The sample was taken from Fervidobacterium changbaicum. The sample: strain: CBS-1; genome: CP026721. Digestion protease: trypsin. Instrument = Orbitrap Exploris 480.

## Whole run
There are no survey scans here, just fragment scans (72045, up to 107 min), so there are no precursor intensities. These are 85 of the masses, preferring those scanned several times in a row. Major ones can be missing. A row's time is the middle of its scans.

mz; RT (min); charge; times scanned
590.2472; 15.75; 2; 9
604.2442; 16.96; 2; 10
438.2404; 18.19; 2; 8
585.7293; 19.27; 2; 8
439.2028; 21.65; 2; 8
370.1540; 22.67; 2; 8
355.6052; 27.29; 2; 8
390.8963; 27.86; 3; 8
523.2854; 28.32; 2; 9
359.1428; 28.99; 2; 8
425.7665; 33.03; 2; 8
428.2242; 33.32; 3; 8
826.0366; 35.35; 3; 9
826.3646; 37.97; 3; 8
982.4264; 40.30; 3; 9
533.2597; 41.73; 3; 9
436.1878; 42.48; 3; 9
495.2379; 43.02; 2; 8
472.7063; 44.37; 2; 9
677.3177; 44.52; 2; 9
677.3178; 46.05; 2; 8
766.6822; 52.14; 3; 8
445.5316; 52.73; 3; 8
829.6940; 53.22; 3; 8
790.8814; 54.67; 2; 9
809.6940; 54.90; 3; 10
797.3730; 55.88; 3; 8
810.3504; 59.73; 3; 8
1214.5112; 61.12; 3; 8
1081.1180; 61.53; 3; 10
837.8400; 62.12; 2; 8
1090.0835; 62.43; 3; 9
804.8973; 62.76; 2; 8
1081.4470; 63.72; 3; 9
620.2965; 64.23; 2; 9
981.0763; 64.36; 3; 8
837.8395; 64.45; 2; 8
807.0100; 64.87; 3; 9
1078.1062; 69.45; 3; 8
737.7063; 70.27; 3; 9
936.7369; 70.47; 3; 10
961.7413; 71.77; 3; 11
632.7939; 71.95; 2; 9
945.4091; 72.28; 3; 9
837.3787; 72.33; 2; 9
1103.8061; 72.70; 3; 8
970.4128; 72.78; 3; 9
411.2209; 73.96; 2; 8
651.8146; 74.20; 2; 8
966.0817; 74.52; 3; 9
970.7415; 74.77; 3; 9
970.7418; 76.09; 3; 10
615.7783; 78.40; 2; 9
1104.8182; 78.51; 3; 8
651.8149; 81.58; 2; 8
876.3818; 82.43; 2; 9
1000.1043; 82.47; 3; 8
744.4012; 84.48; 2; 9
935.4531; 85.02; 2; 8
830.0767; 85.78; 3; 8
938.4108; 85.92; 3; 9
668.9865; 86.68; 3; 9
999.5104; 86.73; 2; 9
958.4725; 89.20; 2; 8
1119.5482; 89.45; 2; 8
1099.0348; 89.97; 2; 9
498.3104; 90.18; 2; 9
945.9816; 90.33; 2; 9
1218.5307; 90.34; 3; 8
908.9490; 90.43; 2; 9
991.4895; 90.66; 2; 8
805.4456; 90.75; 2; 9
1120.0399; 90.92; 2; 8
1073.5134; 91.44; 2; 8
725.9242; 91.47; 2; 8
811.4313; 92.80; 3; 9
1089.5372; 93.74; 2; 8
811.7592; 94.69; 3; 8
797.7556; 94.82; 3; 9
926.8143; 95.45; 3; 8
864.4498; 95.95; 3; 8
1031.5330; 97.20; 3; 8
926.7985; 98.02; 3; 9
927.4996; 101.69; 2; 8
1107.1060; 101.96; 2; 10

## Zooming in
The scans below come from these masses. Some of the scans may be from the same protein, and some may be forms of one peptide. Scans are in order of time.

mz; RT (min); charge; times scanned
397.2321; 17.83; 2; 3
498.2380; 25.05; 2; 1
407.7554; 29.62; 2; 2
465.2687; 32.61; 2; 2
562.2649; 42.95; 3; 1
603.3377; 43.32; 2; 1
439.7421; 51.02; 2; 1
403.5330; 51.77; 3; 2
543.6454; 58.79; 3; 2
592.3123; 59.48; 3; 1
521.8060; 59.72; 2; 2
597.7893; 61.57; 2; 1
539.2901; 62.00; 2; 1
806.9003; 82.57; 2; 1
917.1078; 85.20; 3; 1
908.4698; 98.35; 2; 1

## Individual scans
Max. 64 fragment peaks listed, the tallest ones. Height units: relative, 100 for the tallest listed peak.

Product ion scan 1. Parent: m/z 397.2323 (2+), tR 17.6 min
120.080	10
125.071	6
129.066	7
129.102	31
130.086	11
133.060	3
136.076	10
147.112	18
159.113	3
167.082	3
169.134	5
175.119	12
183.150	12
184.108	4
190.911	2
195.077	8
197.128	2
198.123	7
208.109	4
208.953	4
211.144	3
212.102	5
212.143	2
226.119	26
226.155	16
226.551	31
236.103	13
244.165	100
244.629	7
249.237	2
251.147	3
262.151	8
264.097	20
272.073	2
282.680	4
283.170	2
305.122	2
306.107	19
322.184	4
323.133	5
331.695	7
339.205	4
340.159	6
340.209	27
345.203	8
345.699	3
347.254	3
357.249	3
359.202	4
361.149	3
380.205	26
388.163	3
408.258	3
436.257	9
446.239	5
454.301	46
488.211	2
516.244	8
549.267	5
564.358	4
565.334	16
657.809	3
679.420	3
Labelled peaks: 129.102 = y1-H2O | 130.086 = y1-NH3 | 147.112 = y1 | 183.150 = int PI-CO | 184.108 = a2 | 195.077 = b2-NH3 | 198.123 = int PQ-CO | 211.144 = int PI | 212.102 = b2 | 226.119 = int PQ | 226.155 = y2-H2O | 244.165 = y2 | 283.170 = y5-NH3 2+ | 323.133 = b3-NH3 | 331.695 = y6-NH3 2+ | 339.205 = int QPI | 340.159 = b3 | 340.209 = y6 2+ | 357.249 = y3 | 436.257 = int PQPI | 454.301 = y4 | 565.334 = y5-NH3 | 679.420 = y6
Peptide: NPQPIPK (99%)
Protein: Peptide ABC transporter substrate-binding protein (CBS1_00730, A0ABX5QPV6)

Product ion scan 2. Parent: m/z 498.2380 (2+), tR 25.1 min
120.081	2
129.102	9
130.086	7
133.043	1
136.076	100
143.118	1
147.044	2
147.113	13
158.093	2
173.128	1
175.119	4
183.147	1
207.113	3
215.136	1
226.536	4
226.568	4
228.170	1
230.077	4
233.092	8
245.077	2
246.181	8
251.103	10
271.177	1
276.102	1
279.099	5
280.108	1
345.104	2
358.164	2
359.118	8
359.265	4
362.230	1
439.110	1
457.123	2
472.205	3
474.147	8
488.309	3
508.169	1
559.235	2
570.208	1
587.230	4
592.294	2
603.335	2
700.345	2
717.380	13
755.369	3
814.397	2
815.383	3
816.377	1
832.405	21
Labelled peaks: 129.102 = y1-H2O | 130.086 = y1-NH3 | 136.076 = Y immonium | 147.113 = y1 | 228.170 = y2-H2O | 230.077 = int DN | 245.077 = int DE | 246.181 = y2 | 251.103 = a2 | 279.099 = b2 | 345.104 = int DND | 359.118 = int NDE | 359.265 = y3 | 472.205 = int NDEI | 474.147 = int DNDE | 488.309 = y4 | 508.169 = b4 | 603.335 = y5 | 700.345 = y6-NH3 | 717.380 = y6 | 814.397 = y7-H2O | 815.383 = y7-NH3 | 832.405 = y7
Peptide: YDNDEIVK (99%)
Protein: Peptide ABC transporter substrate-binding protein (CBS1_00730, A0ABX5QPV6)

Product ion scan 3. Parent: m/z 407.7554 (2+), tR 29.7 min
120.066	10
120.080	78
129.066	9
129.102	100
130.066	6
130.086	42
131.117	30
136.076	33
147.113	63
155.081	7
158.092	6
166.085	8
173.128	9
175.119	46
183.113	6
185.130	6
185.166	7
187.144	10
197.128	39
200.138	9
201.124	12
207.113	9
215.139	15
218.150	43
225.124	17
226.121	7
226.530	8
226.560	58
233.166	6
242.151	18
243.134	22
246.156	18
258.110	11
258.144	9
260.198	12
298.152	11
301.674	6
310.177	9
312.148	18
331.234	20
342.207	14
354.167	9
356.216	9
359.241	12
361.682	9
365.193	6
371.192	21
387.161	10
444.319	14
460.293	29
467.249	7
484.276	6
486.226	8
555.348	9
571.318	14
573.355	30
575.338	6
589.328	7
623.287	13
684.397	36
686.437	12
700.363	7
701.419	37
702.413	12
Labelled peaks: 129.102 = y1-H2O | 130.086 = y1-NH3 | 147.113 = y1 | 200.138 = y2-H2O | 201.124 = y2-NH3 | 218.150 = y2 | 225.124 = b2-NH3 | 242.151 = b2 | 331.234 = y3 | 342.207 = y6-H2O 2+ | 354.167 = b3-NH3 | 356.216 = int EII | 371.192 = b3 | 444.319 = y4 | 467.249 = b4-NH3 | 484.276 = b4 | 555.348 = y5-H2O | 573.355 = y5 | 684.397 = y6-NH3 | 701.419 = y6
Peptide: IQEIIAK (99%)
Protein: Peptide ABC transporter substrate-binding protein (CBS1_00730, A0ABX5QPV6)

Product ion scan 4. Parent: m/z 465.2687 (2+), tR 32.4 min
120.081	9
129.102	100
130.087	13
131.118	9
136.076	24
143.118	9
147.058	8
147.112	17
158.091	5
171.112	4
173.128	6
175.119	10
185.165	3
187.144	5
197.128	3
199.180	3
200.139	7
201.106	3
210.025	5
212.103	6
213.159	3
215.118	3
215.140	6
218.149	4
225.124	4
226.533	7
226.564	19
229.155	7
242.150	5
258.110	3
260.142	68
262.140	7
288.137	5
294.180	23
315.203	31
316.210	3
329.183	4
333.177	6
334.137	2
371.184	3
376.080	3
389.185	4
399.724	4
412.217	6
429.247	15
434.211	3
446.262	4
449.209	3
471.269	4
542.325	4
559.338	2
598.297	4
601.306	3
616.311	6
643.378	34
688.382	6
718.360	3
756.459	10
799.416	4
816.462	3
Relative to scan 3, the neutral mass is about 115.03 Da heavier. Recurring here: scan 3's b2. Moved by the same mass: scan 3's y1 to 262.140 (y2 here), y2 to 333.177 (y3 here), y3 to 446.262 (y4 here), y4 to 559.338 (y5 here), y5 to 688.382 (y6 here).
Labelled peaks: 215.118 = y4-NH3 2+ | 225.124 = b2-NH3 | 242.150 = b2 | 262.140 = y2 | 333.177 = y3 | 399.724 = y7-H2O 2+ | 446.262 = y4 | 542.325 = y5-NH3 | 559.338 = y5 | 688.382 = y6 | 799.416 = y7-NH3
Peptide: IQEIIAKD (90%)
Protein: Peptide ABC transporter substrate-binding protein (CBS1_00730, A0ABX5QPV6)

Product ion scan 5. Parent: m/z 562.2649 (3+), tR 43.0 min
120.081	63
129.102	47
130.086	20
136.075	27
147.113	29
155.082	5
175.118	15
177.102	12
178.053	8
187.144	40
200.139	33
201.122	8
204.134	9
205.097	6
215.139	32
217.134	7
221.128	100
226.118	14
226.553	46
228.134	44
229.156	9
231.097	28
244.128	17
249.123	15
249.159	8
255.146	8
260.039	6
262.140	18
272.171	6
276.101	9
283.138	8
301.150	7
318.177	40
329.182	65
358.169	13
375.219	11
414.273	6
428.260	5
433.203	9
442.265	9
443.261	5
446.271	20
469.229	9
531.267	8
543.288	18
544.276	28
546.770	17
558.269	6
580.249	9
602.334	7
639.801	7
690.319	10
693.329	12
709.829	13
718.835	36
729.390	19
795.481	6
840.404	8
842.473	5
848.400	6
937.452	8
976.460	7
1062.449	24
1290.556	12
Labelled peaks: 120.081 = F immonium | 129.102 = y1-H2O | 130.086 = y1-NH3 | 136.075 = Y immonium | 147.113 = y1 | 221.128 = a2 | 244.128 = y2-H2O | 249.123 = b2 | 262.140 = y2 | 375.219 = y3 | 546.770 = y9 2+ | 639.801 = y11 2+ | 690.319 = y12 2+ | 709.829 = y13-H2O 2+ | 718.835 = y13 2+
Peptide: TFGTADGRPEYDLDK (99%)
Protein: Peptide ABC transporter substrate-binding protein (CBS1_00730, A0ABX5QPV6)

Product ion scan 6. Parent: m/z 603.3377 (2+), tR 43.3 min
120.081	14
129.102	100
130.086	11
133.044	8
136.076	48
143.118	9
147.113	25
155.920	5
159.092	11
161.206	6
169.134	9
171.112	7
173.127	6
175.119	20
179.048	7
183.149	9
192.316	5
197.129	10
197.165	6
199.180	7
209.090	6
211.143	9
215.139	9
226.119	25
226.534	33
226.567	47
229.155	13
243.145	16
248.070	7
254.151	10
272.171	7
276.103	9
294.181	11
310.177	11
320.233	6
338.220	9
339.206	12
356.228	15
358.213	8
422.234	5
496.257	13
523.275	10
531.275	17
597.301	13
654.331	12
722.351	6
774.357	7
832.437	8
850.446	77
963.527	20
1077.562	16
Labelled peaks: 129.102 = y1-H2O | 130.086 = y1-NH3 | 136.076 = Y immonium | 147.113 = y1 | 159.092 = W immonium | 169.134 = int PV-CO | 183.149 = int LP-CO | 197.129 = int PV | 211.143 = int LP | 226.119 = b2-NH3 | 243.145 = b2 | 254.151 = int PVG | 310.177 = y2 | 338.220 = b3-H2O | 339.206 = b3-NH3 | 356.228 = b3 | 496.257 = y3 | 597.301 = y4 | 654.331 = y5 | 832.437 = y7-H2O | 850.446 = y7 | 963.527 = y8 | 1077.562 = y9
Peptide: KNLPVGTWYK (99%)
Protein: Peptide ABC transporter substrate-binding protein (CBS1_00730, A0ABX5QPV6)

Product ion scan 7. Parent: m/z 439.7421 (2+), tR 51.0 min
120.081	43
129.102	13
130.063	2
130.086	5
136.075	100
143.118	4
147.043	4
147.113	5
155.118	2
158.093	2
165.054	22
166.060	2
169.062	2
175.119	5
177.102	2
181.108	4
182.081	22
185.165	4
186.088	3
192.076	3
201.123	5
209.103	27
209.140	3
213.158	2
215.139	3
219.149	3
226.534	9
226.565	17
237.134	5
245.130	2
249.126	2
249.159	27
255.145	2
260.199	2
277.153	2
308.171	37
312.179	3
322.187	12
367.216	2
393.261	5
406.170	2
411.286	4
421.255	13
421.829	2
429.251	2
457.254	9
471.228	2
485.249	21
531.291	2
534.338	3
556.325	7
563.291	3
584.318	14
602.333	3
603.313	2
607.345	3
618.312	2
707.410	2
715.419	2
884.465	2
Labelled peaks: 136.075 = Y immonium | 182.081 = y1 | 249.159 = a2 | 277.153 = b2 | 308.171 = int AHV | 322.187 = int IAH | 421.255 = int IAHV | 457.254 = a4 | 485.249 = b4 | 531.291 = y4 | 556.325 = a5 | 584.318 = b5 | 602.333 = y5 | 715.419 = y6
Peptide: YIAHVIY (99%)
Protein: Peptide ABC transporter substrate-binding protein (CBS1_00730, A0ABX5QPV6)

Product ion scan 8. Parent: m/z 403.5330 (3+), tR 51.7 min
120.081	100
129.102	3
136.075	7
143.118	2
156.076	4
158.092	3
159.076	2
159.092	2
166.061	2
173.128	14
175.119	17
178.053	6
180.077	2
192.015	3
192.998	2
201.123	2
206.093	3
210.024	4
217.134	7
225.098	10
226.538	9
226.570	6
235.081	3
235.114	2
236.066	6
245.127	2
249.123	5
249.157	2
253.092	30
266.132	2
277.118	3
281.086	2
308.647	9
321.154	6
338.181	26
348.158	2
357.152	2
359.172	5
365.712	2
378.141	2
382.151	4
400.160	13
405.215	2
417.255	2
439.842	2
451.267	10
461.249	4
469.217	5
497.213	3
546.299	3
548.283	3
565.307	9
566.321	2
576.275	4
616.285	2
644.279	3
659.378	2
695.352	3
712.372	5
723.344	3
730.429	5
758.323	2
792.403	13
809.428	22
Labelled peaks: 120.081 = F immonium | 136.075 = Y immonium | 158.092 = y1-NH3 | 175.119 = y1 | 217.134 = int PF-CO | 225.098 = int DH-CO | 245.127 = int PF | 253.092 = int DH | 321.154 = y2-NH3 | 338.181 = y2 | 359.172 = int PFN | 382.151 = b3-H2O | 400.160 = b3 | 405.215 = y6 2+ | 451.267 = y3 | 469.217 = a4 | 497.213 = b4 | 548.283 = y4-NH3 | 565.307 = y4 | 616.285 = a5 | 644.279 = b5 | 695.352 = y5-NH3 | 712.372 = y5 | 758.323 = b6 | 792.403 = y6-NH3 | 809.428 = y6
Peptide: FDHPFNIYR (99%)
Protein: Peptide ABC transporter substrate-binding protein (CBS1_00730, A0ABX5QPV6)

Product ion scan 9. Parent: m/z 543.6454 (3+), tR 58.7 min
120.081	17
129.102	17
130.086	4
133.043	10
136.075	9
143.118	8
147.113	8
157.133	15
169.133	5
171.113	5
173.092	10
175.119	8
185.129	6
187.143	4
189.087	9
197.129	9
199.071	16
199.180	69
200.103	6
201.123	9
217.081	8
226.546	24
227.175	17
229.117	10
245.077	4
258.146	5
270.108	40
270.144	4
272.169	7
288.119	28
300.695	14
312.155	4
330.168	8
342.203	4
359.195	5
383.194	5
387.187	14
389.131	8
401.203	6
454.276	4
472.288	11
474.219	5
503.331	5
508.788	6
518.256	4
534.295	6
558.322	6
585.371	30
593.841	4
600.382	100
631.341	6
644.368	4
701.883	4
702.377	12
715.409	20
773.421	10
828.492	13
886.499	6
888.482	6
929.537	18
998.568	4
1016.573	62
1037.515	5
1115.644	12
Labelled peaks: 129.102 = y1-H2O | 130.086 = y1-NH3 | 143.118 = int AV-CO | 147.113 = y1 | 171.113 = int AV | 173.092 = int TA | 189.087 = int ST | 199.071 = int DT-H2O | 199.180 = a2 | 201.123 = int TV | 217.081 = int DT | 227.175 = b2 | 229.117 = int LD | 258.146 = int AVS | 270.108 = int DTA-H2O | 288.119 = int DTA | 300.695 = y5 2+ | 312.155 = int LDT-H2O | 330.168 = int LDT | 342.203 = b3 | 359.195 = int TAVS | 387.187 = int DTAV | 401.203 = int LDTA | 454.276 = int PTVR | 503.331 = y4 | 508.788 = y9 2+ | 558.322 = y10 2+ | 593.841 = y11 2+ | 600.382 = y5 | 644.368 = y12 2+ | 701.883 = y13 2+ | 715.409 = y6 | 828.492 = y7 | 929.537 = y8 | 998.568 = y9-H2O | 1016.573 = y9 | 1115.644 = y10
Peptide: LLDTAVSTLDPTVRK (99%)
Protein: Peptide ABC transporter substrate-binding protein (CBS1_00730, A0ABX5QPV6)

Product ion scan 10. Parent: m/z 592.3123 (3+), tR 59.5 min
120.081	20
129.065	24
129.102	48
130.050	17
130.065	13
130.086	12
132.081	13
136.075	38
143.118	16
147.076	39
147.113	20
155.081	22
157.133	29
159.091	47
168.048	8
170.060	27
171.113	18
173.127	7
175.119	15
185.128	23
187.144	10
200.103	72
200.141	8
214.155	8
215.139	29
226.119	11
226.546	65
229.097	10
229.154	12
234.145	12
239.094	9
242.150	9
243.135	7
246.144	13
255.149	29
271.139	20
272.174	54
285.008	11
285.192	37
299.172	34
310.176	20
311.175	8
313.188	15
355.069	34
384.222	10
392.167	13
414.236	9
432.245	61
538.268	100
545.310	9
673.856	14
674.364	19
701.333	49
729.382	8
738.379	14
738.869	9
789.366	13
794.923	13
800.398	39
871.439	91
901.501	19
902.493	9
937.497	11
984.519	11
Labelled peaks: 129.102 = y1-H2O | 130.086 = y1-NH3 | 147.113 = y1 | 159.091 = W immonium | 234.145 = y2 | 272.174 = a2 | 414.236 = y4-H2O | 432.245 = y4 | 673.856 = y13 2+ | 674.364 = y6 | 729.382 = y14-H2O 2+ | 738.379 = y14 2+ | 794.923 = y15 2+ | 901.501 = y9
Peptide: WLETTDKGGIEIPTSK (99%)
Protein: Peptide ABC transporter substrate-binding protein (CBS1_00730, A0ABX5QPV6)
Probable second peptide in the scan: AGAIAVYPMYK, 2+, precursor 592.31. Ions: 129.065 = b2 | 200.103 = b3 | 310.176 = y2 | 313.188 = b4 | 384.222 = b5 | 538.268 = y4 | 701.333 = y5 | 800.398 = y6 | 871.439 = y7 | 984.519 = y8

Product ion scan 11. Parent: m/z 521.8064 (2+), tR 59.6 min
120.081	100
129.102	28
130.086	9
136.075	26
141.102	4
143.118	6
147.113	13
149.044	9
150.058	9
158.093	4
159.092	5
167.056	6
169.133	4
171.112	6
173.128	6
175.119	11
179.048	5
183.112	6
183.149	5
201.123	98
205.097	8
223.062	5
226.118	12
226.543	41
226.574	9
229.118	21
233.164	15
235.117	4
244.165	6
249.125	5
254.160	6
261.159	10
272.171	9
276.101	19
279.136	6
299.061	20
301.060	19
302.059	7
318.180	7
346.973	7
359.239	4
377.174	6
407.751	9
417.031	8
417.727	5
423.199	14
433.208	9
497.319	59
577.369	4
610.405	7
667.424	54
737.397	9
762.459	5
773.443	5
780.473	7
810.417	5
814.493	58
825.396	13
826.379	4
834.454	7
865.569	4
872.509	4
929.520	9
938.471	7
Labelled peaks: 120.081 = F immonium | 129.102 = y1-H2O | 130.086 = y1-NH3 | 143.118 = int GL-CO | 147.113 = y1 | 171.112 = int GL | 201.123 = a2 | 205.097 = int FG | 229.118 = b2 | 233.164 = int IF-CO | 244.165 = y2 | 254.160 = int PR | 261.159 = int IF | 318.180 = int IFG | 407.751 = y7 2+ | 433.208 = b4 | 497.319 = y4 | 610.405 = y5 | 667.424 = y6 | 814.493 = y7
Peptide: DIFGLPRPK (99%)
Protein: Peptide ABC transporter substrate-binding protein (CBS1_00730, A0ABX5QPV6)

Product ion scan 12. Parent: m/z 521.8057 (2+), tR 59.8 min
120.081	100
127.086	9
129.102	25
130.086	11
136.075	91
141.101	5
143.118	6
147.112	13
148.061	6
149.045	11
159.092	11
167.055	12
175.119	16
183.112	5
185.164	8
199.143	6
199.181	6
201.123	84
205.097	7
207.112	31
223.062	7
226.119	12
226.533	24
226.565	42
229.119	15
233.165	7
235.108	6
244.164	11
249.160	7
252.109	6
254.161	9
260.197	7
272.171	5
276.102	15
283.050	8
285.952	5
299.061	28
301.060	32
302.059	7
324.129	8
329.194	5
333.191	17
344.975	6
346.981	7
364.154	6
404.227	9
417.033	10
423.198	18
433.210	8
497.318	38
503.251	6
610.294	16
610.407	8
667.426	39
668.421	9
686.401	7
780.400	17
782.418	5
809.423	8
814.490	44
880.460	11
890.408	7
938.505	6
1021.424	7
The same precursor as scan 11 and at about the same time. The peaks in common include scan 11's b2, b4, y1, y2, y4, y5, y6 and y7.
Labelled peaks: 120.081 = F immonium | 129.102 = y1-H2O | 130.086 = y1-NH3 | 147.112 = y1 | 201.123 = a2 | 229.119 = b2 | 244.164 = y2 | 249.160 = y4 2+ | 433.210 = b4 | 497.318 = y4 | 610.407 = y5 | 667.426 = y6 | 782.418 = b7-NH3 | 814.490 = y7
Peptide: DIFGLPRPK (99%)
Protein: Peptide ABC transporter substrate-binding protein (CBS1_00730, A0ABX5QPV6)

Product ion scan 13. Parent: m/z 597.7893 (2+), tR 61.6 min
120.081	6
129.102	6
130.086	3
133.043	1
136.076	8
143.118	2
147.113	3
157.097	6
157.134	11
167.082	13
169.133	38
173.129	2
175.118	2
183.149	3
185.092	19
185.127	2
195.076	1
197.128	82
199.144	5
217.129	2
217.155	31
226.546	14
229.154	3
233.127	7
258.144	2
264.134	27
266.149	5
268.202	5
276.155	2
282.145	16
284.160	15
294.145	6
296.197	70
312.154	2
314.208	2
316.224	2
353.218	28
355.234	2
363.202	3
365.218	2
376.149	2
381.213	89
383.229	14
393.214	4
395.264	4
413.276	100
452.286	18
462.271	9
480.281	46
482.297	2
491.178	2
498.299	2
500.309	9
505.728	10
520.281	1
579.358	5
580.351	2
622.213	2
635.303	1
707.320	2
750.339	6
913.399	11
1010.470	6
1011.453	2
Labelled peaks: 129.102 = y1-H2O | 130.086 = y1-NH3 | 136.076 = Y immonium | 147.113 = y1 | 157.134 = a2 | 185.127 = b2 | 258.144 = y2-H2O | 276.155 = y2 | 505.728 = y8 2+ | 520.281 = y4 | 635.303 = y5 | 750.339 = y6 | 913.399 = y7
Peptide: AIPYDDMLEK (90%)
Protein: Peptide ABC transporter substrate-binding protein (CBS1_00730, A0ABX5QPV6)

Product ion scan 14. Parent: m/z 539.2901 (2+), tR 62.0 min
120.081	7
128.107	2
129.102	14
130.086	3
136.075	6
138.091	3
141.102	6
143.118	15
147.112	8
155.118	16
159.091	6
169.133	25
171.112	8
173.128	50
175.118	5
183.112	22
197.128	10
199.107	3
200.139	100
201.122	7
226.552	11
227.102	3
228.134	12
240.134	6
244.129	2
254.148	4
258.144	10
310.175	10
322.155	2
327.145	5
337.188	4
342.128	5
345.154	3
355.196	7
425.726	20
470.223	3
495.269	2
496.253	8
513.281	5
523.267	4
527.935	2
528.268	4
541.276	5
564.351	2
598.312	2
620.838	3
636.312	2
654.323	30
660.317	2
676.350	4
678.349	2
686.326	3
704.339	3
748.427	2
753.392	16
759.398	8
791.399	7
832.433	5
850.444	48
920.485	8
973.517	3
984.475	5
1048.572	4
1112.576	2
Relative to scan 6, the neutral mass is about 128.10 Da lighter. The peaks in common include that scan's y1, y2, y3, y5 and y7. Shifted by that mass: scan 6's b3 to 228.134 (b2 here).
Labelled peaks: 129.102 = y1-H2O | 130.086 = y1-NH3 | 136.075 = Y immonium | 147.112 = y1 | 159.091 = W immonium | 169.133 = int PV-CO | 197.128 = int PV | 200.139 = a2 | 228.134 = b2 | 240.134 = int VGT-H2O | 254.148 = int PVG | 258.144 = int VGT | 310.175 = y2 | 327.145 = int GTW-H2O | 345.154 = int GTW | 355.196 = int PVGT | 425.726 = y7 2+ | 496.253 = y3 | 541.276 = int PVGTW | 636.312 = y5-H2O | 654.323 = y5 | 704.339 = int PVGTWY | 753.392 = y6 | 832.433 = y7-H2O | 850.444 = y7
Peptide: NLPVGTWYK (99%)
Protein: Peptide ABC transporter substrate-binding protein (CBS1_00730, A0ABX5QPV6)

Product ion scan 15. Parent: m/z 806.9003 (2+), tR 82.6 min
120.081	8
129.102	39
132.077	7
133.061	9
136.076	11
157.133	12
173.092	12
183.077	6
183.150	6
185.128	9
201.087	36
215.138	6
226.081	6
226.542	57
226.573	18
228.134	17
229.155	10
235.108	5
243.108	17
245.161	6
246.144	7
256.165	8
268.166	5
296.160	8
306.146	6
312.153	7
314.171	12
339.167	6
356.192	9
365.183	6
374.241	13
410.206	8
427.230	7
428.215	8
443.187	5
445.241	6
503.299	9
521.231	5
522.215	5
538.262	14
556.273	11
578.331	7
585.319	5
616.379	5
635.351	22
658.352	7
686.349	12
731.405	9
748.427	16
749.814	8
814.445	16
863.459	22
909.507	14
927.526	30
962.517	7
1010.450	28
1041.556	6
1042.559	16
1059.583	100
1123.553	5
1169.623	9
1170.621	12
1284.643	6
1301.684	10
Labelled peaks: 129.102 = y1-H2O | 136.076 = Y immonium | 157.133 = a2 | 185.128 = b2 | 256.165 = b3 | 863.459 = b8 | 1010.450 = y8
Peptide: AIAYAIPYDDMLEK (60%); none of these (40%)
Protein: Peptide ABC transporter substrate-binding protein (CBS1_00730, A0ABX5QPV6), if the peptide is right

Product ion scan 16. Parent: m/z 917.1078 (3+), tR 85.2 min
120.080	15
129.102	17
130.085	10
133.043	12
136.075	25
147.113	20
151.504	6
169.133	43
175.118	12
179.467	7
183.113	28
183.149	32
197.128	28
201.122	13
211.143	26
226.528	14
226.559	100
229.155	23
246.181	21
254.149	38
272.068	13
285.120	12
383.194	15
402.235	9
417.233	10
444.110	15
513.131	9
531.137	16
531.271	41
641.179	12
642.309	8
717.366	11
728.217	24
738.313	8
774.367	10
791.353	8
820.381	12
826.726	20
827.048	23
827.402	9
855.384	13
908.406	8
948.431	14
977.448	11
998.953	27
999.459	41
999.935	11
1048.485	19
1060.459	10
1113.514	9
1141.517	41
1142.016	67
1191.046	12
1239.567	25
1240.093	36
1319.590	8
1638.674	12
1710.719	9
Compared with scan 2, this peptide measures about 1753.84 Da heavier. Shared peaks include that scan's y1, y2 and y6.
Labelled peaks: 129.102 = y1-H2O | 130.085 = y1-NH3 | 136.075 = Y immonium | 147.113 = y1 | 183.113 = b2-H2O | 201.122 = b2 | 229.155 = y2-NH3 | 246.181 = y2 | 254.149 = b3-H2O | 383.194 = int PVGE | 717.366 = y6 | 791.353 = y12 2+ | 826.726 = y21 3+ | 855.384 = y14 2+ | 948.431 = y15 2+ | 977.448 = y8-H2O | 998.953 = y16 2+ | 999.459 = y16 2+ 13C | 1048.485 = y17 2+ | 1141.517 = y19 2+ | 1142.016 = y19 2+ 13C | 1191.046 = y20 2+ | 1239.567 = y21 2+
Peptide: LSAPVGEVTWAGDWERYDNDEIVK (99%)
Protein: Peptide ABC transporter substrate-binding protein (CBS1_00730, A0ABX5QPV6)

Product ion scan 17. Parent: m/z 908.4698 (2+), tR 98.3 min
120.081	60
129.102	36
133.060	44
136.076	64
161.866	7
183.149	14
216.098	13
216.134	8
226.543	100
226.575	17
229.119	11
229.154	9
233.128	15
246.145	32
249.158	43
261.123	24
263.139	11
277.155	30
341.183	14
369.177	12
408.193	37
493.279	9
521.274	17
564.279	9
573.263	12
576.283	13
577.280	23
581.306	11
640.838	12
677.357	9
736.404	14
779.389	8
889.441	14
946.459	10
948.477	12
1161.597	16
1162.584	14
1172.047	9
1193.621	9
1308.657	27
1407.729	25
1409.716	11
Labelled peaks: 120.081 = F immonium | 133.060 = y1 | 136.076 = Y immonium | 216.134 = b2 | 229.119 = y2-NH3 | 246.145 = y2 | 369.177 = int PDGV | 408.193 = int PYF | 521.274 = int PYFL | 573.263 = int PDGVGF | 581.306 = b11 2+ | 736.404 = b6 | 948.477 = b8 | 1161.597 = b11 | 1193.621 = y11 | 1308.657 = b12 | 1407.729 = b13
Peptide: SKPYFLPDGVGFVYLN (99%)
Protein: Peptide ABC transporter substrate-binding protein (CBS1_00730, A0ABX5QPV6)

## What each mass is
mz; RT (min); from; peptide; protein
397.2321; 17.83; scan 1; NPQPIPK; Peptide ABC transporter substrate-binding protein (A0ABX5QPV6)
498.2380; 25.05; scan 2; YDNDEIVK; Peptide ABC transporter substrate-binding protein (A0ABX5QPV6)
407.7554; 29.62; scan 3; IQEIIAK; Peptide ABC transporter substrate-binding protein (A0ABX5QPV6)
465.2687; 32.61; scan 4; IQEIIAKD; Peptide ABC transporter substrate-binding protein (A0ABX5QPV6)
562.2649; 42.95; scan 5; TFGTADGRPEYDLDK; Peptide ABC transporter substrate-binding protein (A0ABX5QPV6)
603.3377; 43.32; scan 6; KNLPVGTWYK; Peptide ABC transporter substrate-binding protein (A0ABX5QPV6)
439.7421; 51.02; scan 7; YIAHVIY; Peptide ABC transporter substrate-binding protein (A0ABX5QPV6)
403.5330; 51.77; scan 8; FDHPFNIYR; Peptide ABC transporter substrate-binding protein (A0ABX5QPV6)
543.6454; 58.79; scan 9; LLDTAVSTLDPTVRK; Peptide ABC transporter substrate-binding protein (A0ABX5QPV6)
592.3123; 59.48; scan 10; WLETTDKGGIEIPTSK; Peptide ABC transporter substrate-binding protein (A0ABX5QPV6)
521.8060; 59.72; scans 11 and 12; DIFGLPRPK; Peptide ABC transporter substrate-binding protein (A0ABX5QPV6)
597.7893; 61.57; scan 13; AIPYDDMLEK; Peptide ABC transporter substrate-binding protein (A0ABX5QPV6)
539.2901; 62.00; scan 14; NLPVGTWYK; Peptide ABC transporter substrate-binding protein (A0ABX5QPV6)
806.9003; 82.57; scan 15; AIAYAIPYDDMLEK (uncertain); Peptide ABC transporter substrate-binding protein (A0ABX5QPV6), if the peptide is right
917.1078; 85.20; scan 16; LSAPVGEVTWAGDWERYDNDEIVK; Peptide ABC transporter substrate-binding protein (A0ABX5QPV6)
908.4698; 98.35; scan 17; SKPYFLPDGVGFVYLN; Peptide ABC transporter substrate-binding protein (A0ABX5QPV6)

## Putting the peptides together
- Scans 1, 2, 3, 4, 5, 6, 7, 8, 9, 10, 11, 12, 13, 14, 16 and 17: 15 peptides of Peptide ABC transporter substrate-binding protein (CBS1_00730, A0ABX5QPV6). These scans cover residues 219-234, 266-291, 309-318, 351-365, 453-461, 468-506, 512-519 and 572-594 of its 604 residues. Scan 15 may belong here too.